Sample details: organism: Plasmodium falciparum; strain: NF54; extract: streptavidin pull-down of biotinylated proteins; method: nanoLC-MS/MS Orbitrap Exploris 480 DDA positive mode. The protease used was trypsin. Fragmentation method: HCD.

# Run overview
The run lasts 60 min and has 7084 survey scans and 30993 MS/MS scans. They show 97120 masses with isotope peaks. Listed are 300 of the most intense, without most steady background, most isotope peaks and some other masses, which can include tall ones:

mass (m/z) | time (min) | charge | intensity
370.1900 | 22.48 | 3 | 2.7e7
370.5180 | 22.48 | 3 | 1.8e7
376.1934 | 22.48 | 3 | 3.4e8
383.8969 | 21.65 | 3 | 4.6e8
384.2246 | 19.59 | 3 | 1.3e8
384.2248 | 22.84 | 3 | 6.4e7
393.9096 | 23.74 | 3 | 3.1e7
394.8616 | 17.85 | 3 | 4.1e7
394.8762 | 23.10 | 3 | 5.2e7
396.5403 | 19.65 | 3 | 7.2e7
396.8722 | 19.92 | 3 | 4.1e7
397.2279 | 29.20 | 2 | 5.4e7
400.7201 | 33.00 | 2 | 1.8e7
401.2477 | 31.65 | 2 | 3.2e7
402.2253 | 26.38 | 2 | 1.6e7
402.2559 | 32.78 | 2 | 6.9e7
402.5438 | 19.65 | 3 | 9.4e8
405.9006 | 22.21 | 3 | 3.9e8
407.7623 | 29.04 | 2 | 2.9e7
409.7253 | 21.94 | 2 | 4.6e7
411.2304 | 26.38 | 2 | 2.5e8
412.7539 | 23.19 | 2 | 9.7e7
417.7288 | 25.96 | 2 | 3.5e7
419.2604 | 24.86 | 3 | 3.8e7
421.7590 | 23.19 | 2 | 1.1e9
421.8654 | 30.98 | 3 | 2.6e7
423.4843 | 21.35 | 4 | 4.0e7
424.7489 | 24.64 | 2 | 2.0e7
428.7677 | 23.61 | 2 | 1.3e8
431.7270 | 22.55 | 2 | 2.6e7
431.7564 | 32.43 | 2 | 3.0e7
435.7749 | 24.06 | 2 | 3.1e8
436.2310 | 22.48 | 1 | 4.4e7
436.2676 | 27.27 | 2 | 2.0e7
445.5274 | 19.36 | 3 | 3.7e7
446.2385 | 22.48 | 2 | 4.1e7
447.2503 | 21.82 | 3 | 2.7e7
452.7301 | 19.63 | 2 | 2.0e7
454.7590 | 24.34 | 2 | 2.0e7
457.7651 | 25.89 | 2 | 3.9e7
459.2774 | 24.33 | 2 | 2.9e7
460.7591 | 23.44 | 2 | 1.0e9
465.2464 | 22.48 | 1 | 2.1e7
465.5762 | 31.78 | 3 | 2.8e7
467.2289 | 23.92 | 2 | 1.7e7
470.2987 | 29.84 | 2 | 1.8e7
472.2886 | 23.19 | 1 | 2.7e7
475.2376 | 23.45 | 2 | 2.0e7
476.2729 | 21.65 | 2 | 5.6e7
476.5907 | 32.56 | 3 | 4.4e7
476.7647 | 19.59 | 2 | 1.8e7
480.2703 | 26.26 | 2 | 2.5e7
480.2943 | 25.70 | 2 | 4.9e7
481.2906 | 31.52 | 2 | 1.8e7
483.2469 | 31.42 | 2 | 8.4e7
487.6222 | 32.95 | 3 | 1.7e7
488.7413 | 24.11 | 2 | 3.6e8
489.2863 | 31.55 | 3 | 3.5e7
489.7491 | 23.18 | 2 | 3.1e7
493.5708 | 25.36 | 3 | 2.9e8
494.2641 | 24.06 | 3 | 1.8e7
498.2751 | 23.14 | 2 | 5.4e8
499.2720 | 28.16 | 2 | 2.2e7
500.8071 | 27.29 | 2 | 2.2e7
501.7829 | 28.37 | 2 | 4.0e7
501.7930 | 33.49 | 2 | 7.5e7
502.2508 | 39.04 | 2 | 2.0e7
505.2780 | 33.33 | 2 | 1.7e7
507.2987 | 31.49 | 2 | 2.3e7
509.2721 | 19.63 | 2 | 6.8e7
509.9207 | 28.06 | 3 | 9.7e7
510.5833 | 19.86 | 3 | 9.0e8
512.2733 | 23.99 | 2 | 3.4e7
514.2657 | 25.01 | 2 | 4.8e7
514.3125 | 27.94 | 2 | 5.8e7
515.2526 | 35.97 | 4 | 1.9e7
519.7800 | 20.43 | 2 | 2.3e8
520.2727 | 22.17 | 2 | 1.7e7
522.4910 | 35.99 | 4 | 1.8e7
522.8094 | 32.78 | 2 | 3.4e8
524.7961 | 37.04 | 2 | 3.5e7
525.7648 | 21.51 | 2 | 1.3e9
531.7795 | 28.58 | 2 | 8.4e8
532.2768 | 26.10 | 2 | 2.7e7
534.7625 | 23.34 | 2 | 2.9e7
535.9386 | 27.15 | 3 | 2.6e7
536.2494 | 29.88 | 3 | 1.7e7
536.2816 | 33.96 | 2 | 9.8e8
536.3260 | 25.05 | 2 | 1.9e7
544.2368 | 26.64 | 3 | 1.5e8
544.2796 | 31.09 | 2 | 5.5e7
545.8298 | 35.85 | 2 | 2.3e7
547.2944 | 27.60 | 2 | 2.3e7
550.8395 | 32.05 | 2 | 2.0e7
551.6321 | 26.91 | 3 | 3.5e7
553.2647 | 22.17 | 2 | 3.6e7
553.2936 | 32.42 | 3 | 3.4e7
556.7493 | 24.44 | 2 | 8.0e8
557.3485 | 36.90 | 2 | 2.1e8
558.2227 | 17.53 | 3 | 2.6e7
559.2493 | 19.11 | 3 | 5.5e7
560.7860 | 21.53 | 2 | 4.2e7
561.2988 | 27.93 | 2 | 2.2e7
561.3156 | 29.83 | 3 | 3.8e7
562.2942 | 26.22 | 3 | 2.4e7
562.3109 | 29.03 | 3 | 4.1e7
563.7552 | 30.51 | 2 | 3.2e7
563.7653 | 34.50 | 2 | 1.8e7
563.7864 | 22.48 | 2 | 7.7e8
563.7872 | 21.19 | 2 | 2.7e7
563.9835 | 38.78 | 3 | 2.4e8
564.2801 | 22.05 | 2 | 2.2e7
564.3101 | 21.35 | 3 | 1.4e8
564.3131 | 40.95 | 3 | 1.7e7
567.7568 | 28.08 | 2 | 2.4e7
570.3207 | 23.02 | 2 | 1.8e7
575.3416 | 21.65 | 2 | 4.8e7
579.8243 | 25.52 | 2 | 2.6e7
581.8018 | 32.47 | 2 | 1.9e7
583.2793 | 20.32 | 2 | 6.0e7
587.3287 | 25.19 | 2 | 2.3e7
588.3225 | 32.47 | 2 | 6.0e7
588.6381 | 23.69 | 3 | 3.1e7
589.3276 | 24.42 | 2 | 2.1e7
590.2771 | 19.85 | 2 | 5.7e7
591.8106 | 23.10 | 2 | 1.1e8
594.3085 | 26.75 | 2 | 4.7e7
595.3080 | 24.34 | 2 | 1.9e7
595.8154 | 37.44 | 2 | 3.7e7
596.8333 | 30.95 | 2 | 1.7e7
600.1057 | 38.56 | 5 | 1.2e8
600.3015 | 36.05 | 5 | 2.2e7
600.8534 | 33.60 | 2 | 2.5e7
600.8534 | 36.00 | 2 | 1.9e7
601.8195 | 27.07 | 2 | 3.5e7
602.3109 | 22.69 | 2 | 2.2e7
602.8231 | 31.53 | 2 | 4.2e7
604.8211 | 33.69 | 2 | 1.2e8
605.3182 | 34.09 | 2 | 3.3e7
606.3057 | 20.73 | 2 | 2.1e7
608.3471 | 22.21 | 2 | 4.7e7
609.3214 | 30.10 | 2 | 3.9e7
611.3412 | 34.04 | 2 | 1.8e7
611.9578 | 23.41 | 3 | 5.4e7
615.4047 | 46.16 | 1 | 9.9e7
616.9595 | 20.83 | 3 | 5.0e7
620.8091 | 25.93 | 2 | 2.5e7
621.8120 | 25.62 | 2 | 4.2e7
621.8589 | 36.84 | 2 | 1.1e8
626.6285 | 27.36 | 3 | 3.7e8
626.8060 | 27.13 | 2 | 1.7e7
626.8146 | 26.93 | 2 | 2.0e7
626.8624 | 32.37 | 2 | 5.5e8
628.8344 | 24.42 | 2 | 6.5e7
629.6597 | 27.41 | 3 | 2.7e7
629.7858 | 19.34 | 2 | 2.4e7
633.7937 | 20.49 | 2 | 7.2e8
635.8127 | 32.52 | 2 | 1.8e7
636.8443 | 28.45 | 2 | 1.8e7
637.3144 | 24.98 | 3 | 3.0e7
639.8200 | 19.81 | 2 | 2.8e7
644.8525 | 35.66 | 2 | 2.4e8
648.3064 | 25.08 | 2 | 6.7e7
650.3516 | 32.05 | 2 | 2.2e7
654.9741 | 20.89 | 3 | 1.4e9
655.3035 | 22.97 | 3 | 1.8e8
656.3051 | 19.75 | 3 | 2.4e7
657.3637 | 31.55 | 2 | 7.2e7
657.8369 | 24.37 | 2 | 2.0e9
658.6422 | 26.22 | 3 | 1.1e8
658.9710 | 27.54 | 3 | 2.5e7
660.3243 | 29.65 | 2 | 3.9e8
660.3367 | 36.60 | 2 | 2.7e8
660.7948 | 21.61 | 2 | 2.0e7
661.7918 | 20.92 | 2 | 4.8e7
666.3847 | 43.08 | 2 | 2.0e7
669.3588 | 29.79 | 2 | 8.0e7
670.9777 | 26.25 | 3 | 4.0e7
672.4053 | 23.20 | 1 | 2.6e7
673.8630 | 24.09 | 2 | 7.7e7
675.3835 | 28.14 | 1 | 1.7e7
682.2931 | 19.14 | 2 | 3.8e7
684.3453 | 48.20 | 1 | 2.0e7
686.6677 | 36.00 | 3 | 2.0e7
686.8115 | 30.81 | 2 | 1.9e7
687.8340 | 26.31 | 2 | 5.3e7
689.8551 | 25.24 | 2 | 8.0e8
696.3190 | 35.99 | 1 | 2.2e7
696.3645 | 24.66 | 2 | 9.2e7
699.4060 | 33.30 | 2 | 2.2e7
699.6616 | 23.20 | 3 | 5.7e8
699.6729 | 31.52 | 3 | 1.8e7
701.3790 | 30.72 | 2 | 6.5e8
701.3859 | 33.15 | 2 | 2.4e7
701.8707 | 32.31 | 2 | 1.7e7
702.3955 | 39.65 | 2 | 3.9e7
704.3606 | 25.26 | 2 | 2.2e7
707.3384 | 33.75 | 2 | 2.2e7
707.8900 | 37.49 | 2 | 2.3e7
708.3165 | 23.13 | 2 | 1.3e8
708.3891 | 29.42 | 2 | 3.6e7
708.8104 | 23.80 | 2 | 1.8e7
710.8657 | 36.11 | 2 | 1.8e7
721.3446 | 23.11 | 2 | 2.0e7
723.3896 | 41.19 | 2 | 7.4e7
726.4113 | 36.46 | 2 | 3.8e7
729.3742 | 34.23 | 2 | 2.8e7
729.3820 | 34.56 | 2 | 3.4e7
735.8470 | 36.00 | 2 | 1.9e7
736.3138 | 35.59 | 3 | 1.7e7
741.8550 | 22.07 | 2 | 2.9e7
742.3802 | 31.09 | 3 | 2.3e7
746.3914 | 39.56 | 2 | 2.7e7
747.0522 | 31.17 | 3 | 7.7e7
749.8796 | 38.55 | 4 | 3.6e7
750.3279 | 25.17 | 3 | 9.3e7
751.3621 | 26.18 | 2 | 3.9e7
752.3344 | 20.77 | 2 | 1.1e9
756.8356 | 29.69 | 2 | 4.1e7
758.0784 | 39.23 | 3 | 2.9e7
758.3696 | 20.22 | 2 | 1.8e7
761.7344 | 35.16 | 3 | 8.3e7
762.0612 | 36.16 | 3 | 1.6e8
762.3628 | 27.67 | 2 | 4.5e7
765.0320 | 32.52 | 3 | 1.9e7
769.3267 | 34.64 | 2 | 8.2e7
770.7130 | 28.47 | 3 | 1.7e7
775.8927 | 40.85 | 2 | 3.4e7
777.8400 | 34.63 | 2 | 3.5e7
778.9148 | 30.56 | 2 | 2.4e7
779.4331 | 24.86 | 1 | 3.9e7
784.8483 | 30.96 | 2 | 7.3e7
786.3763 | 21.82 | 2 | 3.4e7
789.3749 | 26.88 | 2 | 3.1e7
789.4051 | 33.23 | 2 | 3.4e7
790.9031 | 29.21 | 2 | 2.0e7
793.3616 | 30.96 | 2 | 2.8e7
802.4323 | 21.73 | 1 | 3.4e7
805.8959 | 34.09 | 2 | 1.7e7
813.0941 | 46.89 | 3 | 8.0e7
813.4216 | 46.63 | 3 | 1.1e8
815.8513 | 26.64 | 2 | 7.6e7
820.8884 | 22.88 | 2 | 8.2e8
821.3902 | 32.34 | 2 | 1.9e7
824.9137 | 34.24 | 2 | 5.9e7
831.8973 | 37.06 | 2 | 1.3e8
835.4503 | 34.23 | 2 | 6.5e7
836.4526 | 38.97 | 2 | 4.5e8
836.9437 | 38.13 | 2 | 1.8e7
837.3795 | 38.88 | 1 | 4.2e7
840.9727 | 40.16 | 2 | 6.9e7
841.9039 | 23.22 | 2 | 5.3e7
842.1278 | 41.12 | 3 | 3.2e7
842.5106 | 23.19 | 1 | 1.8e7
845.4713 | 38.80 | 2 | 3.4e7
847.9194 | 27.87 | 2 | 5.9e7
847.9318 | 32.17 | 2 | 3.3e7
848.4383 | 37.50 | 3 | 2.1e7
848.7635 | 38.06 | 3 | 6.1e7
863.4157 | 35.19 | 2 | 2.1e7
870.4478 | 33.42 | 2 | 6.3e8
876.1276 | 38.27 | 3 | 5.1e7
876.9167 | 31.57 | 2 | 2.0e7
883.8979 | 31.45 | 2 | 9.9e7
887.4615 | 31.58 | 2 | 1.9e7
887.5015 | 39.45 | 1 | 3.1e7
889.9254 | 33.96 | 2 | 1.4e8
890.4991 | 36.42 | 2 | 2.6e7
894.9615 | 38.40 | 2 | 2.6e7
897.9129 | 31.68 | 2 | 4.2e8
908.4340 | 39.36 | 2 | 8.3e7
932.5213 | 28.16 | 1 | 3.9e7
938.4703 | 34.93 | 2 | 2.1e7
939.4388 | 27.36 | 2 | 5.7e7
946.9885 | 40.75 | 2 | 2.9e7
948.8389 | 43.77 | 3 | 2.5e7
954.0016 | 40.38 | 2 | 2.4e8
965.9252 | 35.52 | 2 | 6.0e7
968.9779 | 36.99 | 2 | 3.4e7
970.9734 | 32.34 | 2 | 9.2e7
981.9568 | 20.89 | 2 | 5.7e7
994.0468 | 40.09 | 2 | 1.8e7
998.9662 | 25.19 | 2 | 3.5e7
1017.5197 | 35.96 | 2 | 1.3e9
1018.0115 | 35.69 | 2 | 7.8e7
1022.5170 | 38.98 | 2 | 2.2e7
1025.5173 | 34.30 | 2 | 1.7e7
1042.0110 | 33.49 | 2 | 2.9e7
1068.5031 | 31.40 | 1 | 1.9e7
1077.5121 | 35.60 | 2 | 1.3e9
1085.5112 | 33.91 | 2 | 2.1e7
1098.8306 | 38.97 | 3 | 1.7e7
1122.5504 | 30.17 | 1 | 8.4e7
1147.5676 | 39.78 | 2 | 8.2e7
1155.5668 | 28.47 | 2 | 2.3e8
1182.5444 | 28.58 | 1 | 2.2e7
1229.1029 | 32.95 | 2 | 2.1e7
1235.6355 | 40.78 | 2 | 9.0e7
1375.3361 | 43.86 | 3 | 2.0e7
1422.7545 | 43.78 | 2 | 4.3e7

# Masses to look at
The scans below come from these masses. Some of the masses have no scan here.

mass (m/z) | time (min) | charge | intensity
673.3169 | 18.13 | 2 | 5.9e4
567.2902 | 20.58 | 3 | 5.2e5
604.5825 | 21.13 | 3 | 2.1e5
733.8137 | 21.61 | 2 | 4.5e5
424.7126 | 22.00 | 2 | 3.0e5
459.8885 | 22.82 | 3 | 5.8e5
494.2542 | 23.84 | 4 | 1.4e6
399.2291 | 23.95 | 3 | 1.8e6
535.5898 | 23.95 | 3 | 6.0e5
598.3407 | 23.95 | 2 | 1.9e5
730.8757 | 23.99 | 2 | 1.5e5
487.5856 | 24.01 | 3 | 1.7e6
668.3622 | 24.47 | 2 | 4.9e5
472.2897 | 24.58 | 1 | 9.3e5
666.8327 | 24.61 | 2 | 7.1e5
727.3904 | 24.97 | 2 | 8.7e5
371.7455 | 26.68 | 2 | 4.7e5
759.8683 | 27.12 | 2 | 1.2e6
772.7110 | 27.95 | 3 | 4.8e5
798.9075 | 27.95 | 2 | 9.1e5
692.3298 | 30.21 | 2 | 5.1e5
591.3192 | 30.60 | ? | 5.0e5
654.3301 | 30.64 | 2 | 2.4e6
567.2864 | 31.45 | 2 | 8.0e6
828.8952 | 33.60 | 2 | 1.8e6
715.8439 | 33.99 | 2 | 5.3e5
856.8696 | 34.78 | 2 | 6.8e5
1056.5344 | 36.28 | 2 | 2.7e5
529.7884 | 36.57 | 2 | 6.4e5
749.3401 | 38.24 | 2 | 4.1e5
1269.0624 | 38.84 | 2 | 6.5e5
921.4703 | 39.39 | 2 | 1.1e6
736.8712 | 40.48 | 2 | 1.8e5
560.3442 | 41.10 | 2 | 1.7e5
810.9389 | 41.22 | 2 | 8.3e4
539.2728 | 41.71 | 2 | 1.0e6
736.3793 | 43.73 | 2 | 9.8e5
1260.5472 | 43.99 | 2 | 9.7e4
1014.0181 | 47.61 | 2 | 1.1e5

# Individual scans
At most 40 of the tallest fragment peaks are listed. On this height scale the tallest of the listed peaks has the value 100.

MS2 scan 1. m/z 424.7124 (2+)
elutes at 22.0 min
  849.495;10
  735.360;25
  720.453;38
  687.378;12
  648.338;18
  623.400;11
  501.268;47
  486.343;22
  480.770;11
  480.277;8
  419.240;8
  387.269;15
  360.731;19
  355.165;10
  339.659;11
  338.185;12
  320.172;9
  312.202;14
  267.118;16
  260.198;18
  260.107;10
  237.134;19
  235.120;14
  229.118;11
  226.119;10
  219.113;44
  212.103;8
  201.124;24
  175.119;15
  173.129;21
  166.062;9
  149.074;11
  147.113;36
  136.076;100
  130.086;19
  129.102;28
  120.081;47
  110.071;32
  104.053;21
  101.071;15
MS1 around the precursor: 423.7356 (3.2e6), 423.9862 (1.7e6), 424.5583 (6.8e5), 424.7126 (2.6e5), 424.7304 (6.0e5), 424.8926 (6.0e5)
Potential peptides:
1. LGPDDFGK	probable
Fragment assignments: 147.113 = y_1 | 339.659 = y_6^2+ | 129.102 = y_1-H2O | 130.086 = y_1-NH3 | 120.081 = imm(F)

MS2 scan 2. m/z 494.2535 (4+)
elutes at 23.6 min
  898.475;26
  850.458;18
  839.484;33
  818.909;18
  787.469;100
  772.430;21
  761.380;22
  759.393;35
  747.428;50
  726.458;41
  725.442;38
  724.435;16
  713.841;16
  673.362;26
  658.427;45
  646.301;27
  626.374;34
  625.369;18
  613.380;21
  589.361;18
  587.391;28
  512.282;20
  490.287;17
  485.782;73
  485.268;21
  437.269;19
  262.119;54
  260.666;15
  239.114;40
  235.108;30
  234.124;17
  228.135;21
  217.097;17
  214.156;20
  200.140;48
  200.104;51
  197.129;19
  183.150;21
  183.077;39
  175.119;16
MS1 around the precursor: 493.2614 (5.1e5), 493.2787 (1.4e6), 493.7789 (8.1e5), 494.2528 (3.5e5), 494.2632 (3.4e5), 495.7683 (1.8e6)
Potential peptides:
1. VTHPINVEWHNINDASK	uncertain
Fragment assignments: 761.380 = y_7 | 713.841 = y_12^2+ | 818.909 = y_14^2+

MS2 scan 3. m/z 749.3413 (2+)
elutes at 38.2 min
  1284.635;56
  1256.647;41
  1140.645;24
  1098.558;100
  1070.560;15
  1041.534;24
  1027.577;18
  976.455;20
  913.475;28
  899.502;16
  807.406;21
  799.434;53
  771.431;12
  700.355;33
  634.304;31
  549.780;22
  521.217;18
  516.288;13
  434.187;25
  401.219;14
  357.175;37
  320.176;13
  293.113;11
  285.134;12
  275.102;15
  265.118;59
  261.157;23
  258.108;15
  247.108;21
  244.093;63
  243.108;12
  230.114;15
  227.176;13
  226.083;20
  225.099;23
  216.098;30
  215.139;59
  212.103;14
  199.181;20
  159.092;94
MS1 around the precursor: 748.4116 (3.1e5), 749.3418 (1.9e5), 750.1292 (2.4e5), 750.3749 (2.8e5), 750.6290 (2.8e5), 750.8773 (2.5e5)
Potential peptides:
1. EYTQDNILSHFM	probable
Fragment assignments: 434.187 = y_3 | 521.217 = y_4 | 634.304 = y_5 | 976.455 = y_8 | 293.113 = b_2 | 275.102 = b_2-H2O | 265.118 = a_2

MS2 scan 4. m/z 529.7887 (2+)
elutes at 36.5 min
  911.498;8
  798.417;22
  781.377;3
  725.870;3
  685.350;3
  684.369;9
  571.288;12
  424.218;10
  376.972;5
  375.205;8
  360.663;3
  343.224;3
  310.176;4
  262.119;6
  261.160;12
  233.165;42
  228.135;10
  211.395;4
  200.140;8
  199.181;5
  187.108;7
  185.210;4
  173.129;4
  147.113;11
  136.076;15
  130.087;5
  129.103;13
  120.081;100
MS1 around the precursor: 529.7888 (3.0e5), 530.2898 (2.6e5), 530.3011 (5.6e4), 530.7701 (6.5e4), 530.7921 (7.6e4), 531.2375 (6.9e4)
Potential peptides:
1. FLNLFNYK	secure
Fragment assignments: 147.113 = y_1 | 310.176 = y_2 | 424.218 = y_3 | 571.288 = y_4 | 684.369 = y_5 | 798.417 = y_6 | 911.498 = y_7 | 261.160 = b_2 | 375.205 = b_3 | 129.103 = y_1-H2O | 130.087 = y_1-NH3 | 781.377 = y_6-NH3 | 233.165 = a_2 | 200.140 = int(LN-CO) | 228.135 = int(LN) | 262.119 = int(FN) | 120.081 = imm(F) | 136.076 = imm(Y)

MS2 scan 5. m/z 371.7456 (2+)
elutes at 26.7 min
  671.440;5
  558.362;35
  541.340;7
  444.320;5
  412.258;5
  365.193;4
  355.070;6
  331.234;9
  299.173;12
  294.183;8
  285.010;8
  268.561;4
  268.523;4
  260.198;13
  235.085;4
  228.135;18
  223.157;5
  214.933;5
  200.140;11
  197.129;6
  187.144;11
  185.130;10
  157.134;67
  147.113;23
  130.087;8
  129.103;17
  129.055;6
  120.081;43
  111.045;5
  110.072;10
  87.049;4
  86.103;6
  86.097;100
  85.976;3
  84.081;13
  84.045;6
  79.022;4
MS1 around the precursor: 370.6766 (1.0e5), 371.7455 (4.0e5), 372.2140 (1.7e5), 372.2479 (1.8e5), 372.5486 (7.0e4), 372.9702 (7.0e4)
Potential peptides:
1. ALNLALK	secure
Fragment assignments: 147.113 = y_1 | 260.198 = y_2 | 331.234 = y_3 | 444.320 = y_4 | 558.362 = y_5 | 671.440 = y_6 | 185.130 = b_2 | 299.173 = b_3 | 412.258 = b_4 | 129.103 = y_1-H2O | 130.087 = y_1-NH3 | 541.340 = y_5-NH3 | 157.134 = a_2 | 200.140 = int(LN-CO) | 228.135 = int(LN) | 84.081 = imm(K-NH3) | 86.097 = imm(L/I)

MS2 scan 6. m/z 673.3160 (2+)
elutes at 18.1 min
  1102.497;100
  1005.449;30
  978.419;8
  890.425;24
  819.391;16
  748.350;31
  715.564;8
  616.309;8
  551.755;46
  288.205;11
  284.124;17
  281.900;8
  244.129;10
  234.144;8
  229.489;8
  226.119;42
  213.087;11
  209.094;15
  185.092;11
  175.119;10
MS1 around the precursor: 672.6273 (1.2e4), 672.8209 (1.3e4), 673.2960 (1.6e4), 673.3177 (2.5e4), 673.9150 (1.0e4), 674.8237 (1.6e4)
Potential peptides:
1. DKPDAASEDELR	secure
Fragment assignments: 175.119 = y_1 | 288.205 = y_2 | 748.350 = y_6 | 819.391 = y_7 | 890.425 = y_8 | 1005.449 = y_9 | 1102.497 = y_10 | 551.755 = y_10^2+ | 244.129 = b_2 | 226.119 = b_2-H2O | 185.092 = int(PD-CO) | 213.087 = int(PD) | 284.124 = int(PDA)

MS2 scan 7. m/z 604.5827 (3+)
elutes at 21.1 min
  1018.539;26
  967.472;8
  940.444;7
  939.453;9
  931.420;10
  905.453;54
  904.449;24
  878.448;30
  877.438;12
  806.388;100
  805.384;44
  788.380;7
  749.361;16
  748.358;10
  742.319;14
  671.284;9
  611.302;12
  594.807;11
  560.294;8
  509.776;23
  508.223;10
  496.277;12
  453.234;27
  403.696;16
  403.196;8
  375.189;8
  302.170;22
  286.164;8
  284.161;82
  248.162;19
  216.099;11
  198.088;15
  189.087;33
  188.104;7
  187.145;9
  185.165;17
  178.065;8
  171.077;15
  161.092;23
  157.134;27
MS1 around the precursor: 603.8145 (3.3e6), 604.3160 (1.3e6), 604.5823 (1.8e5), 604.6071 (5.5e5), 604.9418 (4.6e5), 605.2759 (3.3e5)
Potential peptides:
1. C(+57.02)QFNIDENYDHNDK	uncertain
Fragment assignments: nothing assigned

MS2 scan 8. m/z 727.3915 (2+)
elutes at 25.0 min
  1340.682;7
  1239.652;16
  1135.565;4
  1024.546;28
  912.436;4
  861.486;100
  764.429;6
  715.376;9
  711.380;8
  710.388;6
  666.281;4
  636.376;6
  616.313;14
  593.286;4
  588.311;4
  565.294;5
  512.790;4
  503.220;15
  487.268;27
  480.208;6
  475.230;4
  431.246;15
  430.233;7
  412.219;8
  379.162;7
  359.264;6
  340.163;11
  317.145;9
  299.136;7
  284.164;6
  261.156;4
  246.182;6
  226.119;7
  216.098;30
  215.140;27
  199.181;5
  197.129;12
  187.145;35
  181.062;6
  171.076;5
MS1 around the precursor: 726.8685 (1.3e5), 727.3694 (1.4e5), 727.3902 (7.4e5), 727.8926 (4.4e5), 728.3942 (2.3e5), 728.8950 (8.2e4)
Potential peptides:
1. ITSQYPQNYIVK	secure
Fragment assignments: 246.182 = y_2 | 359.264 = y_3 | 636.376 = y_5 | 764.429 = y_6 | 861.486 = y_7 | 431.246 = y_7^2+ | 1024.546 = y_8 | 1239.652 = y_10 | 1340.682 = y_11 | 215.140 = b_2 | 430.233 = b_4 | 593.286 = b_5 | 1135.565 = y_9-NH3 | 197.129 = b_2-H2O | 284.164 = b_3-H2O | 412.219 = b_4-H2O | 187.145 = a_2 | 216.098 = int(SQ) | 226.119 = int(PQ) | 299.136 = int(TSQ-H2O) | 317.145 = int(TSQ) | 340.163 = int(PQN) | 379.162 = int(SQY) | 480.208 = int(TSQY) | 616.313 = int(PQNYI) | 715.376 = int(PQNYIV)

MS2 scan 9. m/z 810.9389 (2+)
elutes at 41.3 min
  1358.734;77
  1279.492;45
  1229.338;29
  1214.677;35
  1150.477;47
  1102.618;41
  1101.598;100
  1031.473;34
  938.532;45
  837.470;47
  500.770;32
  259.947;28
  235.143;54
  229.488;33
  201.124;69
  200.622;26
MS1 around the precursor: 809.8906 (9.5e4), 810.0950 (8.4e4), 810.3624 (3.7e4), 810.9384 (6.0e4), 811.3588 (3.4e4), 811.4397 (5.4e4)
Potential peptides:
1. VYGSLYTSLFTTLR	probable
Fragment assignments: 938.532 = y_8 | 1101.598 = y_9 | 1214.677 = y_10 | 1358.734 = y_12 | 235.143 = a_2 | 201.124 = int(SL)

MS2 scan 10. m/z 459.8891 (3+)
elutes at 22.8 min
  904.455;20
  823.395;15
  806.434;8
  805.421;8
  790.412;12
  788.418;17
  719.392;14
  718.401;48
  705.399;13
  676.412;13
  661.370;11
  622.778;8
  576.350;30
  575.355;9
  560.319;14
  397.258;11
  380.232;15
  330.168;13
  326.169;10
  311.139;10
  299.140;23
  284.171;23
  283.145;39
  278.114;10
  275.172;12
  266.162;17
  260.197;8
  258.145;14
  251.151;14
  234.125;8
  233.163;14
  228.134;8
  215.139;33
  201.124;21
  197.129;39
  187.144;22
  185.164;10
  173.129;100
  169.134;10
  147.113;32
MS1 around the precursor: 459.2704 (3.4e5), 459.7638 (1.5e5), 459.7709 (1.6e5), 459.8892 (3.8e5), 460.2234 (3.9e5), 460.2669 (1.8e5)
Potential peptides:
1. FYYNETYIHK	secure
Fragment assignments: 147.113 = y_1 | 284.171 = y_2 | 397.258 = y_3 | 560.319 = y_4 | 661.370 = y_5 | 790.412 = y_6 | 904.455 = y_7 | 311.139 = b_2 | 266.162 = y_2-H2O | 380.232 = y_3-NH3 | 283.145 = a_2

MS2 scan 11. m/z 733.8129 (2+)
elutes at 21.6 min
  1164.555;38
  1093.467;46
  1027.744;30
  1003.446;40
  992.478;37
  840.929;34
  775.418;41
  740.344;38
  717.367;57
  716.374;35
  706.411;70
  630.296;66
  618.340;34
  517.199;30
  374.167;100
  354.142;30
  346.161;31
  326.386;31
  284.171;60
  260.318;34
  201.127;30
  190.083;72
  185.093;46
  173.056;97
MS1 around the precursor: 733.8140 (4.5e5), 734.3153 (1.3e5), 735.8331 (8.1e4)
Potential peptides:
1. DGYQLYHTDPSGN	favoured
Fragment assignments: 190.083 = y_2 | 374.167 = y_4 | 1003.446 = y_9 | 173.056 = b_2 | 1093.467 = b_9 | 354.142 = int(HTD)

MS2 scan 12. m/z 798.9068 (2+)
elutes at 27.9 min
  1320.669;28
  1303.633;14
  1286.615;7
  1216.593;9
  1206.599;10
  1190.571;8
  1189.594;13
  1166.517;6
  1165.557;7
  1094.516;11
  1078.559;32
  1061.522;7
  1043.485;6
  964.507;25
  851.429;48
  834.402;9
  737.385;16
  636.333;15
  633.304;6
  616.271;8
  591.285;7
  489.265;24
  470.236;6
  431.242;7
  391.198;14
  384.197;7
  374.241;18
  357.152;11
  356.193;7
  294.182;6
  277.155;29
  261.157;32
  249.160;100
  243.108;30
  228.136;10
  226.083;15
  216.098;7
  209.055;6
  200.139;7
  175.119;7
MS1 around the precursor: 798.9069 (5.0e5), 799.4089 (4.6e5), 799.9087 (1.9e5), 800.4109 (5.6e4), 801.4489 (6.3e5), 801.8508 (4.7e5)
Potential peptides:
1. YINQNINTFDLNK	secure
Fragment assignments: 261.157 = y_2 | 374.241 = y_3 | 489.265 = y_4 | 636.333 = y_5 | 737.385 = y_6 | 851.429 = y_7 | 964.507 = y_8 | 1078.559 = y_9 | 1206.599 = y_10 | 1320.669 = y_11 | 277.155 = b_2 | 391.198 = b_3 | 633.304 = b_5 | 834.402 = y_7-NH3 | 1061.522 = y_9-NH3 | 1189.594 = y_10-NH3 | 1303.633 = y_11-NH3 | 616.271 = b_5-NH3 | 249.160 = a_2 | 200.139 = int(IN-CO) | 216.098 = int(NT) | 228.136 = int(IN) | 243.108 = int(NQ) | 356.193 = int(INQ) | 357.152 = int(NQN) | 470.236 = int(INQN)

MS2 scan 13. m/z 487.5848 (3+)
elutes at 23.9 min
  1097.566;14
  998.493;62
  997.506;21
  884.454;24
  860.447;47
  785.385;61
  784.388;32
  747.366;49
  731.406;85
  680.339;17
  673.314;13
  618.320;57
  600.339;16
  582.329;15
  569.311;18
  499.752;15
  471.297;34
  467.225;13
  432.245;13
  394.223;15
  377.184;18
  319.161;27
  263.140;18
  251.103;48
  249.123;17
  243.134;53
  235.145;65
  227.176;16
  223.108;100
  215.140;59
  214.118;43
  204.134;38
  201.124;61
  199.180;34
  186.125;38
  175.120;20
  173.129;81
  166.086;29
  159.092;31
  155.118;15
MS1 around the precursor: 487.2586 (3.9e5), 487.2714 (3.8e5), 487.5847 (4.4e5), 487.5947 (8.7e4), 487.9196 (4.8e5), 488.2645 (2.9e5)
Potential peptides:
1. LSYVNVSEHLN(+0.98)GK	secure
Fragment assignments: 204.134 = y_2 | 319.161 = y_3 | 432.245 = y_4 | 569.311 = y_5 | 785.385 = y_7 | 884.454 = y_8 | 998.493 = y_9 | 499.752 = y_9^2+ | 1097.566 = y_10 | 201.124 = b_2 | 186.125 = y_2-H2O | 680.339 = y_6-H2O | 173.129 = a_2 | 377.184 = int(YVN) | 467.225 = int(SEHL)

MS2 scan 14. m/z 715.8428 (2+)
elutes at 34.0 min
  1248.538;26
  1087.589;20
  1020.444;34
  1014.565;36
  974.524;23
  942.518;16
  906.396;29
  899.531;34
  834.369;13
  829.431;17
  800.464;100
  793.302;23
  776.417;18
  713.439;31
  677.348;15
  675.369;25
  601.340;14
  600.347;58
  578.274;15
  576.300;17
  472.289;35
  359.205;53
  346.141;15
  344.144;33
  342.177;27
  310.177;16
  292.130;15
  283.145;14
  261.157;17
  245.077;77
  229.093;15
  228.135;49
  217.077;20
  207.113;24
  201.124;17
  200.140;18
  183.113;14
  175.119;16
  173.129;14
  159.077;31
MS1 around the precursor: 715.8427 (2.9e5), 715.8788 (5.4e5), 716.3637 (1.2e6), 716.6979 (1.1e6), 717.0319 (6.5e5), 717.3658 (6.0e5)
Potential peptides:
1. FSEYQVVNWMK	probable
Fragment assignments: 578.274 = y_4 | 677.348 = y_5 | 776.417 = y_6 | 346.141 = b_3-H2O | 207.113 = a_2
Probably mixed in: DAPDHQELNLDVSLQLPSR (3+), giving 175.119 = y_1 | 359.205 = y_3 | 472.289 = y_4 | 600.347 = y_5 | 800.464 = y_7 | 899.531 = y_8 | 906.396 = b_8 | 1020.444 = b_9

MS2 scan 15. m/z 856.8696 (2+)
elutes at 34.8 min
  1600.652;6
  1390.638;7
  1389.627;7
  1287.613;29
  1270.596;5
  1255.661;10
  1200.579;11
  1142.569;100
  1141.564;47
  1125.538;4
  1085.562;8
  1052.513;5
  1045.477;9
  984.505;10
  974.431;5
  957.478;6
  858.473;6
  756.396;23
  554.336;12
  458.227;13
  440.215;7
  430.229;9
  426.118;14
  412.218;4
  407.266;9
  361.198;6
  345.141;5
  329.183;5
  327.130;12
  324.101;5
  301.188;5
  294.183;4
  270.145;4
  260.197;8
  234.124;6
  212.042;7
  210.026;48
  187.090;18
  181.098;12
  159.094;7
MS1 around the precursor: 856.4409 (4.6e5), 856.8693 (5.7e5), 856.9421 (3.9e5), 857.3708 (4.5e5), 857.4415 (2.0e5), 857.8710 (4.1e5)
Potential peptides:
1. YC(+57.02)GSSLADYEC(+57.02)LFK	probable
Fragment assignments: 294.183 = y_2 | 407.266 = y_3 | 974.431 = y_7 | 1045.477 = y_8 | 1389.627 = y_12 | 324.101 = b_2 | 1390.638 = y_12 isotope

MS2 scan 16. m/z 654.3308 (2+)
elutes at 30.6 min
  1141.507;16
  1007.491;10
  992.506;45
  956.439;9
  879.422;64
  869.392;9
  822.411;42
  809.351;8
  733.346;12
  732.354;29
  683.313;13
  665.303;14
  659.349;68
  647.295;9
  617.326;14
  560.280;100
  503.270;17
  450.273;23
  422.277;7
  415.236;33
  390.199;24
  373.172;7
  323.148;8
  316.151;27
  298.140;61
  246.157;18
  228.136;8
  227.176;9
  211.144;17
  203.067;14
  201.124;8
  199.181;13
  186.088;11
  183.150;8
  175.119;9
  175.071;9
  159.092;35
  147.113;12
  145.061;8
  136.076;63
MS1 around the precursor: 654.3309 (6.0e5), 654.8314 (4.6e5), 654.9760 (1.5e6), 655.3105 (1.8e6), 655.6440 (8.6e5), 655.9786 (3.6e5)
Potential peptides:
1. DSILFDNINEK	secure
Fragment assignments: 147.113 = y_1 | 390.199 = y_3 | 617.326 = y_5 | 732.354 = y_6 | 879.422 = y_7 | 992.506 = y_8 | 203.067 = b_2 | 316.151 = b_3 | 373.172 = y_3-NH3 | 298.140 = b_3-H2O | 175.071 = a_2
Probably mixed in: NAHSATTWSGQYVGGAEAR (3+), giving 175.119 = y_1 | 186.088 = b_2 | 246.157 = y_2 | 323.148 = b_3 | 560.280 = y_6 | 659.349 = y_7 | 683.313 = b_7 | 822.411 = y_8 | 869.392 = b_8 | 1007.491 = y_10 | 1141.507 = b_11

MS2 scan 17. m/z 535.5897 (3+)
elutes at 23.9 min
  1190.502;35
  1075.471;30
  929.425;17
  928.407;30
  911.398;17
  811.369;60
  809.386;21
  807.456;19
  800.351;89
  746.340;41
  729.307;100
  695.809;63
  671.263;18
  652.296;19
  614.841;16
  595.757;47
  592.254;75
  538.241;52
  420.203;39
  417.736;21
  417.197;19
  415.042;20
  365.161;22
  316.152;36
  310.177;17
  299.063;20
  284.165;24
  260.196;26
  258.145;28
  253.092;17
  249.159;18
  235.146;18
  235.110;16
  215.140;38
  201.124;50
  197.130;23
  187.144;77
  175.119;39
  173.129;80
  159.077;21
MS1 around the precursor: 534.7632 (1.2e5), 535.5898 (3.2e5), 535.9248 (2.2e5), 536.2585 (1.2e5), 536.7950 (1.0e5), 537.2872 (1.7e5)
Potential peptides:
1. ITSLDFQAHGDMNR	secure
Fragment assignments: 175.119 = y_1 | 420.203 = y_3 | 592.254 = y_5 | 729.307 = y_6 | 365.161 = y_6^2+ | 800.351 = y_7 | 928.407 = y_8 | 1075.471 = y_9 | 538.241 = y_9^2+ | 1190.502 = y_10 | 595.757 = y_10^2+ | 652.296 = y_11^2+ | 695.809 = y_12^2+ | 746.340 = y_13^2+ | 215.140 = b_2 | 197.130 = b_2-H2O | 284.165 = b_3-H2O | 187.144 = a_2 | 173.129 = int(SL-CO) | 201.124 = int(SL) | 316.152 = int(SLD) | 417.197 = int(TSLD)

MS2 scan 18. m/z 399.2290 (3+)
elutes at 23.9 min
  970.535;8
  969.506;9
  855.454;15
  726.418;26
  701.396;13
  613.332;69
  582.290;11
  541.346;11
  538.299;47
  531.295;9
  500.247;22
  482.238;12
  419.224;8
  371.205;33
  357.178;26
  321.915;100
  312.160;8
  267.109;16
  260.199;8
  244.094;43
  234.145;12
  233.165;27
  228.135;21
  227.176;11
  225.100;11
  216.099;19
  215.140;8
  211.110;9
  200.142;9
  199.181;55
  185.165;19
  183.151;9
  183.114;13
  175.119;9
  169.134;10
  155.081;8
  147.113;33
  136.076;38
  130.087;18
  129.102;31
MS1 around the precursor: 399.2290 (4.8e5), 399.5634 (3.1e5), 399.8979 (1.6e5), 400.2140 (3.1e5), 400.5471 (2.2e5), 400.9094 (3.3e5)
Potential peptides:
1. ILNEIIEHSK	secure
Fragment assignments: 147.113 = y_1 | 234.145 = y_2 | 371.205 = y_3 | 500.247 = y_4 | 613.332 = y_5 | 726.418 = y_6 | 855.454 = y_7 | 969.506 = y_8 | 227.176 = b_2 | 129.102 = y_1-H2O | 130.087 = y_1-NH3 | 482.238 = y_4-H2O | 419.224 = y_7-H2O^2+ | 199.181 = a_2 | 357.178 = int(LNE)

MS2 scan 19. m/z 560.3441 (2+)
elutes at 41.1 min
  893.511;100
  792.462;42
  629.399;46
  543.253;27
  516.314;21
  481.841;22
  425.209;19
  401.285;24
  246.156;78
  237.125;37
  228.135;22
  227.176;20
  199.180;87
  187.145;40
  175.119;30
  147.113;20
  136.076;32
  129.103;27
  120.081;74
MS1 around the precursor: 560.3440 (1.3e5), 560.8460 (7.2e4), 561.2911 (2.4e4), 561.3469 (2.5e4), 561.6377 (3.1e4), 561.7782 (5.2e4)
Potential peptides:
1. LLTYLDLLR	secure
Fragment assignments: 175.119 = y_1 | 401.285 = y_3 | 516.314 = y_4 | 629.399 = y_5 | 792.462 = y_6 | 893.511 = y_7 | 227.176 = b_2 | 199.180 = a_2 | 136.076 = imm(Y)

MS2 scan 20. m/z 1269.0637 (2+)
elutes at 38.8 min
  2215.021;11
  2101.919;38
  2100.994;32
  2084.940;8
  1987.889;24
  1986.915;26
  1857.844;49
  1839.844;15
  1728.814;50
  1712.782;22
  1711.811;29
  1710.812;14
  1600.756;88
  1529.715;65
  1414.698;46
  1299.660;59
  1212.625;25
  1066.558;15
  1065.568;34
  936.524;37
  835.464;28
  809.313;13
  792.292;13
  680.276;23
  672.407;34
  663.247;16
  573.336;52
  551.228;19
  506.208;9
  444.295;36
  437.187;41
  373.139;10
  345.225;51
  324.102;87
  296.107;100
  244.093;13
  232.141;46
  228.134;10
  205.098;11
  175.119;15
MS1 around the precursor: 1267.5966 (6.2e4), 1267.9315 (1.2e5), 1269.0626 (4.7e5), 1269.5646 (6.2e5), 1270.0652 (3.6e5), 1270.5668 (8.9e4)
Potential peptides:
1. C(+57.02)YLNEEQADDSFETYVEVLGR	secure
Fragment assignments: 175.119 = y_1 | 232.141 = y_2 | 345.225 = y_3 | 444.295 = y_4 | 573.336 = y_5 | 672.407 = y_6 | 835.464 = y_7 | 936.524 = y_8 | 1065.568 = y_9 | 1212.625 = y_10 | 1299.660 = y_11 | 1414.698 = y_12 | 1529.715 = y_13 | 1600.756 = y_14 | 1728.814 = y_15 | 1857.844 = y_16 | 1986.915 = y_17 | 324.102 = b_2 | 437.187 = b_3 | 551.228 = b_4 | 680.276 = b_5 | 809.313 = b_6 | 1710.812 = y_15-H2O | 1711.811 = y_15-NH3 | 1839.844 = y_16-H2O | 663.247 = b_5-NH3 | 792.292 = b_6-NH3 | 296.107 = a_2 | 228.134 = int(LN) | 244.093 = int(NE) | 373.139 = int(NEE)

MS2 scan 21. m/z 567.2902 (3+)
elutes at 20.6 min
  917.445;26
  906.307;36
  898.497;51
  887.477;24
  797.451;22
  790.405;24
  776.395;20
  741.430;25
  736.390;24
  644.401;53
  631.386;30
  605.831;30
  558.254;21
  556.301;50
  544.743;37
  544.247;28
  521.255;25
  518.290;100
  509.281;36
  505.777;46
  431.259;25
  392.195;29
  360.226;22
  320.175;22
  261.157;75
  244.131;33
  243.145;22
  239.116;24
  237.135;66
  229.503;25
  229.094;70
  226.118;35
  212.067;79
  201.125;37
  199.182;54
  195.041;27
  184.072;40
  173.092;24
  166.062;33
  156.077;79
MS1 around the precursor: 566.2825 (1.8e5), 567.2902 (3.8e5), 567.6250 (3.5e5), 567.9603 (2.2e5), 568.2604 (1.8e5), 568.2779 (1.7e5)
Potential peptides:
1. NNNFVTHNQLSAVNK	secure
Fragment assignments: 261.157 = y_2 | 360.226 = y_3 | 431.259 = y_4 | 518.290 = y_5 | 631.386 = y_6 | 505.777 = y_9^2+ | 556.301 = y_10^2+ | 605.831 = y_11^2+ | 736.390 = y_13^2+ | 229.094 = b_2 | 243.145 = y_2-H2O | 244.131 = y_2-NH3 | 741.430 = y_7-H2O | 212.067 = b_2-NH3

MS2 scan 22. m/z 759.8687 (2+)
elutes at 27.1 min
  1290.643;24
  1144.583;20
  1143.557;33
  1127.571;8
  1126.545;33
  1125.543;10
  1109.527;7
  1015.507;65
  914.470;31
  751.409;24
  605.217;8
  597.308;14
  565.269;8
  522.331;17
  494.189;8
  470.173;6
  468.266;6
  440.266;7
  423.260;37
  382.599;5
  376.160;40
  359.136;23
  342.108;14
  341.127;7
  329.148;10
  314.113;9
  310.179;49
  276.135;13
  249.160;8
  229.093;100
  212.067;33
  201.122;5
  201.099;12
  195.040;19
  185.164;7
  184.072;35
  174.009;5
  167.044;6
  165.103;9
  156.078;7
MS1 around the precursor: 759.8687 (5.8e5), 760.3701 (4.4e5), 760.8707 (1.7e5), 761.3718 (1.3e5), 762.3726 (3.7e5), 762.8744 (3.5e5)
Potential peptides:
1. NNFQTYNDVLYK	secure
Fragment assignments: 310.179 = y_2 | 423.260 = y_3 | 522.331 = y_4 | 751.409 = y_6 | 914.470 = y_7 | 1015.507 = y_8 | 1143.557 = y_9 | 1290.643 = y_10 | 229.093 = b_2 | 376.160 = b_3 | 1125.543 = y_9-H2O | 1126.545 = y_9-NH3 | 212.067 = b_2-NH3 | 359.136 = b_3-NH3 | 201.099 = a_2 | 276.135 = int(FQ) | 329.148 = int(NDV) | 494.189 = int(TYND)

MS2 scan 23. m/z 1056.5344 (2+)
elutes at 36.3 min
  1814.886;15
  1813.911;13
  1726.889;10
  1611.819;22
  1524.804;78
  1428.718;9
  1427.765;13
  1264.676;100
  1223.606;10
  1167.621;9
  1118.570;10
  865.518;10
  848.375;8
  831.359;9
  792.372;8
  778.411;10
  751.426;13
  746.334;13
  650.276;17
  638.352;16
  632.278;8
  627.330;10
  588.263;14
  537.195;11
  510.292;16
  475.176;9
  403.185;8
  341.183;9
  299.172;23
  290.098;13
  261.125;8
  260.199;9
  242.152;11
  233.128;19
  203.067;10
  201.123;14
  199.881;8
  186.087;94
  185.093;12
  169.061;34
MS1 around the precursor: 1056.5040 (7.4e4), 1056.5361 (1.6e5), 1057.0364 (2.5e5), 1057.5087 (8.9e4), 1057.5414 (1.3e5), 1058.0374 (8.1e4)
Potential peptides:
1. GQISDSPYPSSELLQSYLK	secure
Fragment assignments: 260.199 = y_2 | 510.292 = y_4 | 638.352 = y_5 | 751.426 = y_6 | 1167.621 = y_10 | 1264.676 = y_11 | 1427.765 = y_12 | 1524.804 = y_13 | 1611.819 = y_14 | 1813.911 = y_16 | 186.087 = b_2 | 299.172 = b_3 | 588.263 = b_6 | 848.375 = b_8 | 169.061 = b_2-NH3 | 831.359 = b_8-NH3 | 185.093 = int(SP) | 201.123 = int(IS) | 203.067 = int(SD) | 233.128 = int(PY-CO) | 242.152 = int(QI) | 261.125 = int(PY) | 290.098 = int(SDS) | 403.185 = int(ISDS)

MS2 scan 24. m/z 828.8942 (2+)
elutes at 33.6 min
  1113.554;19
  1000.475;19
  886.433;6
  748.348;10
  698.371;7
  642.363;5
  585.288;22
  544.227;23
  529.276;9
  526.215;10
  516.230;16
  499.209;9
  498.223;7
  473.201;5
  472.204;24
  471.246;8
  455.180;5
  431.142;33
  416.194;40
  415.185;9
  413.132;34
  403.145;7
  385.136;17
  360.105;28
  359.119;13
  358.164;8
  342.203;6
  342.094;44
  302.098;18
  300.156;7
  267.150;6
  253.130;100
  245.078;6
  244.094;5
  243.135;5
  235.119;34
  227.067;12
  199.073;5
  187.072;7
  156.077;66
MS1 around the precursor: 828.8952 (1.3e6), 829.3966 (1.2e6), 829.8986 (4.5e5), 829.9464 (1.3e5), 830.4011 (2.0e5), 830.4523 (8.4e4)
Potential peptides:
1. EDDALINEDIIYPH	secure
Fragment assignments: 156.077 = y_1 | 253.130 = y_2 | 416.194 = y_3 | 529.276 = y_4 | 642.363 = y_5 | 886.433 = y_7 | 1000.475 = y_8 | 1113.554 = y_9 | 245.078 = b_2 | 360.105 = b_3 | 431.142 = b_4 | 544.227 = b_5 | 235.119 = y_2-H2O | 227.067 = b_2-H2O | 342.094 = b_3-H2O | 413.132 = b_4-H2O | 526.215 = b_5-H2O | 403.145 = a_4 | 516.230 = a_5 | 187.072 = int(DA) | 244.094 = int(NE) | 300.156 = int(DAL) | 302.098 = int(DDA) | 342.203 = int(DII) | 358.164 = int(EDI) | 359.119 = int(NED) | 415.185 = int(DDAL) | 471.246 = int(EDII) | 472.204 = int(INED)

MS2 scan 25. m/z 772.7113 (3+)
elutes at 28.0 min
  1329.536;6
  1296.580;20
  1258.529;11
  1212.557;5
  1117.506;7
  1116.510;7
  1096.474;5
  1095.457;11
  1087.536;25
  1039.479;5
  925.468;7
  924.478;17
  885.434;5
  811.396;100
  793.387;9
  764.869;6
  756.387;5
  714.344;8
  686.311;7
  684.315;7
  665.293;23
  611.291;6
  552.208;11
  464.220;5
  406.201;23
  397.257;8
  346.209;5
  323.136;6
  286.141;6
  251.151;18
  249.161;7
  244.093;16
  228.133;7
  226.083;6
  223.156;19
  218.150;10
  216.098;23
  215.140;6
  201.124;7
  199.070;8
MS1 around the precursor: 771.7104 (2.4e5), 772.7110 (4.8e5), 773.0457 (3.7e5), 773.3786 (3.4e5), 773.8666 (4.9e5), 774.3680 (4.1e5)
Potential peptides:
1. NEGGTNLTNTNIYIPSDDHIK	probable
Fragment assignments: 397.257 = y_3 | 714.344 = y_6 | 811.396 = y_7 | 406.201 = y_7^2+ | 924.478 = y_8 | 1087.536 = y_9 | 244.093 = b_2 | 686.311 = b_7 | 793.387 = y_7-H2O | 756.387 = y_13-H2O^2+ | 226.083 = b_2-H2O | 1212.557 = b_12-NH3 | 216.098 = a_2 | 215.140 = int(LT) | 223.156 = int(HI-CO) | 228.133 = int(NL) | 251.151 = int(HI) | 552.208 = int(PSDDH) | 665.293 = int(PSDDHI)

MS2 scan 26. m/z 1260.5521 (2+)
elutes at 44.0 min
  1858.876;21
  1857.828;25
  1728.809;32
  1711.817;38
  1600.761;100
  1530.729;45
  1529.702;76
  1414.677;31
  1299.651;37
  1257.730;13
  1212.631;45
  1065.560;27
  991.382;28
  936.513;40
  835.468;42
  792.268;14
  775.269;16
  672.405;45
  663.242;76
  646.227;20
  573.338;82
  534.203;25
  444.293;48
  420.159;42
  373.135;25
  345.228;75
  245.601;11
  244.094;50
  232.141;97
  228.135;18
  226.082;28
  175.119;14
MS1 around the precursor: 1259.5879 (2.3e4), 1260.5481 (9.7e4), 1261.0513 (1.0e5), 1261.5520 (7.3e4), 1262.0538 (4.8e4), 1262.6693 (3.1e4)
Against scan 20, the neutral mass is about 17.02 Da lighter. Shared peaks include scan 20's y_9, y_10, y_11, y_12, y_13, y_14, y_15 and y_16. Shifted by that mass: that scan's b_3 to 420.159, b_4 to 534.203, b_5 to 663.242.
Potential peptides:
1. C(+39.99)YLNEEQADDSFETYVEVLGR	favoured
Fragment assignments: 175.119 = y_1 | 232.141 = y_2 | 345.228 = y_3 | 444.293 = y_4 | 573.338 = y_5 | 672.405 = y_6 | 835.468 = y_7 | 936.513 = y_8 | 1065.560 = y_9 | 1212.631 = y_10 | 1299.651 = y_11 | 1414.677 = y_12 | 1529.702 = y_13 | 1600.761 = y_14 | 1728.809 = y_15 | 1857.828 = y_16 | 420.159 = b_3 | 534.203 = b_4 | 663.242 = b_5 | 991.382 = b_8 | 646.227 = b_5-NH3 | 775.269 = b_6-NH3 | 226.082 = int(NE-H2O) | 228.135 = int(LN) | 244.094 = int(NE) | 373.135 = int(NEE)

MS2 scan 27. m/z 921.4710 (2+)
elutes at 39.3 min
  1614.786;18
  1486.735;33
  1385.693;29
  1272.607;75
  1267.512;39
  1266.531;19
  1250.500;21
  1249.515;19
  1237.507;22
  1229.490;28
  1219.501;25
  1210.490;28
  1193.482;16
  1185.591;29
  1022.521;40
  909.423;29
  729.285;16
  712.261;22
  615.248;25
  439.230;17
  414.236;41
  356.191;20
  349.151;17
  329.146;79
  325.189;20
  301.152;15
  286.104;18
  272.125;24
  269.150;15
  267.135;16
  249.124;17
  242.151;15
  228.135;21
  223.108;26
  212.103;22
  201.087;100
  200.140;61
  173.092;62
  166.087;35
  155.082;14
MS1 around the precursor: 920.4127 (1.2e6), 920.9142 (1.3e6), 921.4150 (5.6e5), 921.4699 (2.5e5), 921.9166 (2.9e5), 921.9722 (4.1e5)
Potential peptides:
1. NIQTLSYLFDEETIR	secure
Fragment assignments: 909.423 = y_7 | 1022.521 = y_8 | 1185.591 = y_9 | 1272.607 = y_10 | 1385.693 = y_11 | 1486.735 = y_12 | 1614.786 = y_13 | 228.135 = b_2 | 356.191 = b_3 | 439.230 = b_4-H2O | 200.140 = a_2

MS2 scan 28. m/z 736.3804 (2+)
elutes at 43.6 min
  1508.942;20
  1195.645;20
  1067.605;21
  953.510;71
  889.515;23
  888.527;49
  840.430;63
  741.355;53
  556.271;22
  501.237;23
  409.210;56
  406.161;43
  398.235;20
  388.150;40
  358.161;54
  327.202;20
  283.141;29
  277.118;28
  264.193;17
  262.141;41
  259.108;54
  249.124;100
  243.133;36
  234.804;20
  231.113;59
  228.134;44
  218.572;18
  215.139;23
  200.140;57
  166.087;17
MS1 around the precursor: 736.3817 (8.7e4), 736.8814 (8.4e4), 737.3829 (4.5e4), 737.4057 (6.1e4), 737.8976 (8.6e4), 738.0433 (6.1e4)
Potential peptides:
1. EFEIIVNAFFDK	secure
Fragment assignments: 262.141 = y_2 | 409.210 = y_3 | 556.271 = y_4 | 741.355 = y_6 | 840.430 = y_7 | 953.510 = y_8 | 1195.645 = y_10 | 277.118 = b_2 | 406.161 = b_3 | 259.108 = b_2-H2O | 388.150 = b_3-H2O | 501.237 = b_4-H2O | 249.124 = a_2 | 215.139 = int(EI-CO) | 243.133 = int(EI) | 327.202 = int(IVN)

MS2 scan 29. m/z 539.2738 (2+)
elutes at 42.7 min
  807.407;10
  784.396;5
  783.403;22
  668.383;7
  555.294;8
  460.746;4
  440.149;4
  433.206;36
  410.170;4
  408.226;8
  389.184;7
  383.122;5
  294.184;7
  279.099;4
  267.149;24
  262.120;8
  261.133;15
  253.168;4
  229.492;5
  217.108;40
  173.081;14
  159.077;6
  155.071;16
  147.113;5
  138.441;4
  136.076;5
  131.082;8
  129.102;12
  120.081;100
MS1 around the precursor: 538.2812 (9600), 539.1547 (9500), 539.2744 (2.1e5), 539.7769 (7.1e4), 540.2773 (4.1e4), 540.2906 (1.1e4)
Potential peptides:
1. FFDIFNFK	secure
Fragment assignments: 147.113 = y_1 | 294.184 = y_2 | 408.226 = y_3 | 555.294 = y_4 | 668.383 = y_5 | 783.403 = y_6 | 410.170 = b_3 | 129.102 = y_1-H2O | 267.149 = a_2 | 262.120 = int(FN) | 120.081 = imm(F)

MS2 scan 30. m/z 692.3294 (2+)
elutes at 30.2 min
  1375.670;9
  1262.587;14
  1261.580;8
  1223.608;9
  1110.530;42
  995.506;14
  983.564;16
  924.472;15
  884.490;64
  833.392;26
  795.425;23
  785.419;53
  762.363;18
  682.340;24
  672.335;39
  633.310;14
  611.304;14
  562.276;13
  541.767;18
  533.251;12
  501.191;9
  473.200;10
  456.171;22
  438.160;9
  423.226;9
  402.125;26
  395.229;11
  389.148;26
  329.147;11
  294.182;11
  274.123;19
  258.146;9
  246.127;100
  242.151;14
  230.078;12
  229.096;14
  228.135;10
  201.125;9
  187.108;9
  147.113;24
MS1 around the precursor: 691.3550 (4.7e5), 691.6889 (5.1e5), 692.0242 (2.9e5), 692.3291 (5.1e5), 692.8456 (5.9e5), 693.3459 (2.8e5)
Potential peptides:
1. C(+57.02)LDAEIASTFEK	secure
Fragment assignments: 147.113 = y_1 | 423.226 = y_3 | 611.304 = y_5 | 682.340 = y_6 | 795.425 = y_7 | 924.472 = y_8 | 995.506 = y_9 | 1110.530 = y_10 | 1223.608 = y_11 | 274.123 = b_2 | 389.148 = b_3 | 258.146 = y_2-H2O | 246.127 = a_2

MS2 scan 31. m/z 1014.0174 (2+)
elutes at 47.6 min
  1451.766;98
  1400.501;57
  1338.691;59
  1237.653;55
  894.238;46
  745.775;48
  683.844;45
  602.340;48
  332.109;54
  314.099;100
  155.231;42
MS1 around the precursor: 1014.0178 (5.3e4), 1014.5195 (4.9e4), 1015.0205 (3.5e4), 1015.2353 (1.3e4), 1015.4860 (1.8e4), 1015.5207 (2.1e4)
Potential peptides:
1. DESLMITFNNFLLNEVK	probable
Fragment assignments: 602.340 = y_5 | 1237.653 = y_10 | 1338.691 = y_11 | 1451.766 = y_12 | 332.109 = b_3 | 314.099 = b_3-H2O

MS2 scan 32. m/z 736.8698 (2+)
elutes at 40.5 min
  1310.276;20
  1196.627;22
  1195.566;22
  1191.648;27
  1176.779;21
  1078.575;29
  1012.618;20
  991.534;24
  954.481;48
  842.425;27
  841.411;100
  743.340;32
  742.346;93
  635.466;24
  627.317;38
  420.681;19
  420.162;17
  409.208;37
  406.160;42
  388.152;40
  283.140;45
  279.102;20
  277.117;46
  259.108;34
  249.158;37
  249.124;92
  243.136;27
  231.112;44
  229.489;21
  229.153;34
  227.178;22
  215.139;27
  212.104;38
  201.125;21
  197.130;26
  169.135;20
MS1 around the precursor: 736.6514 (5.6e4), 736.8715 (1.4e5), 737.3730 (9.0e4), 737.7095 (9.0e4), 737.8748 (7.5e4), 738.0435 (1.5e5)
Compared with scan 28, this peptide measures about 0.98 Da heavier. Shared peaks include that scan's b_2, b_3 and y_3. Shifted by that mass: that scan's y_6 to 742.346, y_7 to 841.411, y_8 to 954.481, y_10 to 1196.627.
Potential peptides:
1. EFEIIVN(+0.98)AFFDK	secure
Fragment assignments: 409.208 = y_3 | 627.317 = y_5 | 742.346 = y_6 | 841.411 = y_7 | 954.481 = y_8 | 1196.627 = y_10 | 277.117 = b_2 | 406.160 = b_3 | 259.108 = b_2-H2O | 388.152 = b_3-H2O | 249.124 = a_2 | 215.139 = int(EI-CO) | 227.178 = int(II) | 243.136 = int(EI)

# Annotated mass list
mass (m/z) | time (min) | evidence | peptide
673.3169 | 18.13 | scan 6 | DKPDAASEDELR
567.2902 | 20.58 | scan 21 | NNNFVTHNQLSAVNK
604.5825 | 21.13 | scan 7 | C(+57.02)QFNIDENYDHNDK (uncertain)
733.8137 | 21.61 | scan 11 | DGYQLYHTDPSGN (uncertain)
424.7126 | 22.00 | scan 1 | LGPDDFGK
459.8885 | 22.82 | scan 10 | FYYNETYIHK
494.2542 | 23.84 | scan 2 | VTHPINVEWHNINDASK (uncertain)
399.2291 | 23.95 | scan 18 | ILNEIIEHSK
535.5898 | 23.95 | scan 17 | ITSLDFQAHGDMNR
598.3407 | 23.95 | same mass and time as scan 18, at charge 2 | ILNEIIEHSK
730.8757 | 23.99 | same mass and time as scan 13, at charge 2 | LSYVNVSEHLN(+0.98)GK
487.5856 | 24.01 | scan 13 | LSYVNVSEHLN(+0.98)GK
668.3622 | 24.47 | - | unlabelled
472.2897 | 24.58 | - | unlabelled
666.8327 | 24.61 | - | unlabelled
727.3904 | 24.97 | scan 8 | ITSQYPQNYIVK
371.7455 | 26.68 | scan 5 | ALNLALK
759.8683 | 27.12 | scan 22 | NNFQTYNDVLYK
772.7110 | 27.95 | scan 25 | NEGGTNLTNTNIYIPSDDHIK
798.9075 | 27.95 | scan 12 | YINQNINTFDLNK
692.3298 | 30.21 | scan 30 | C(+57.02)LDAEIASTFEK
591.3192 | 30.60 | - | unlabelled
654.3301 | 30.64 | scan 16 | DSILFDNINEK
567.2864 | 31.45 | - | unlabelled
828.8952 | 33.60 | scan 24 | EDDALINEDIIYPH
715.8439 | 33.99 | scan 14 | FSEYQVVNWMK
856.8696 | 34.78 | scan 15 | YC(+57.02)GSSLADYEC(+57.02)LFK
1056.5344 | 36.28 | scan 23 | GQISDSPYPSSELLQSYLK
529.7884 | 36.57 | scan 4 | FLNLFNYK
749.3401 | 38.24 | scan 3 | EYTQDNILSHFM
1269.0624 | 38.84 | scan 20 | C(+57.02)YLNEEQADDSFETYVEVLGR
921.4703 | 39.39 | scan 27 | NIQTLSYLFDEETIR
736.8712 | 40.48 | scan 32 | EFEIIVN(+0.98)AFFDK
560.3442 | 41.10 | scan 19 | LLTYLDLLR
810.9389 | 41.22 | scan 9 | VYGSLYTSLFTTLR
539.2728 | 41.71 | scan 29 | FFDIFNFK
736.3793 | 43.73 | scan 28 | EFEIIVNAFFDK
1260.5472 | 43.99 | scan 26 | C(+39.99)YLNEEQADDSFETYVEVLGR (uncertain)
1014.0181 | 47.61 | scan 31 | DESLMITFNNFLLNEVK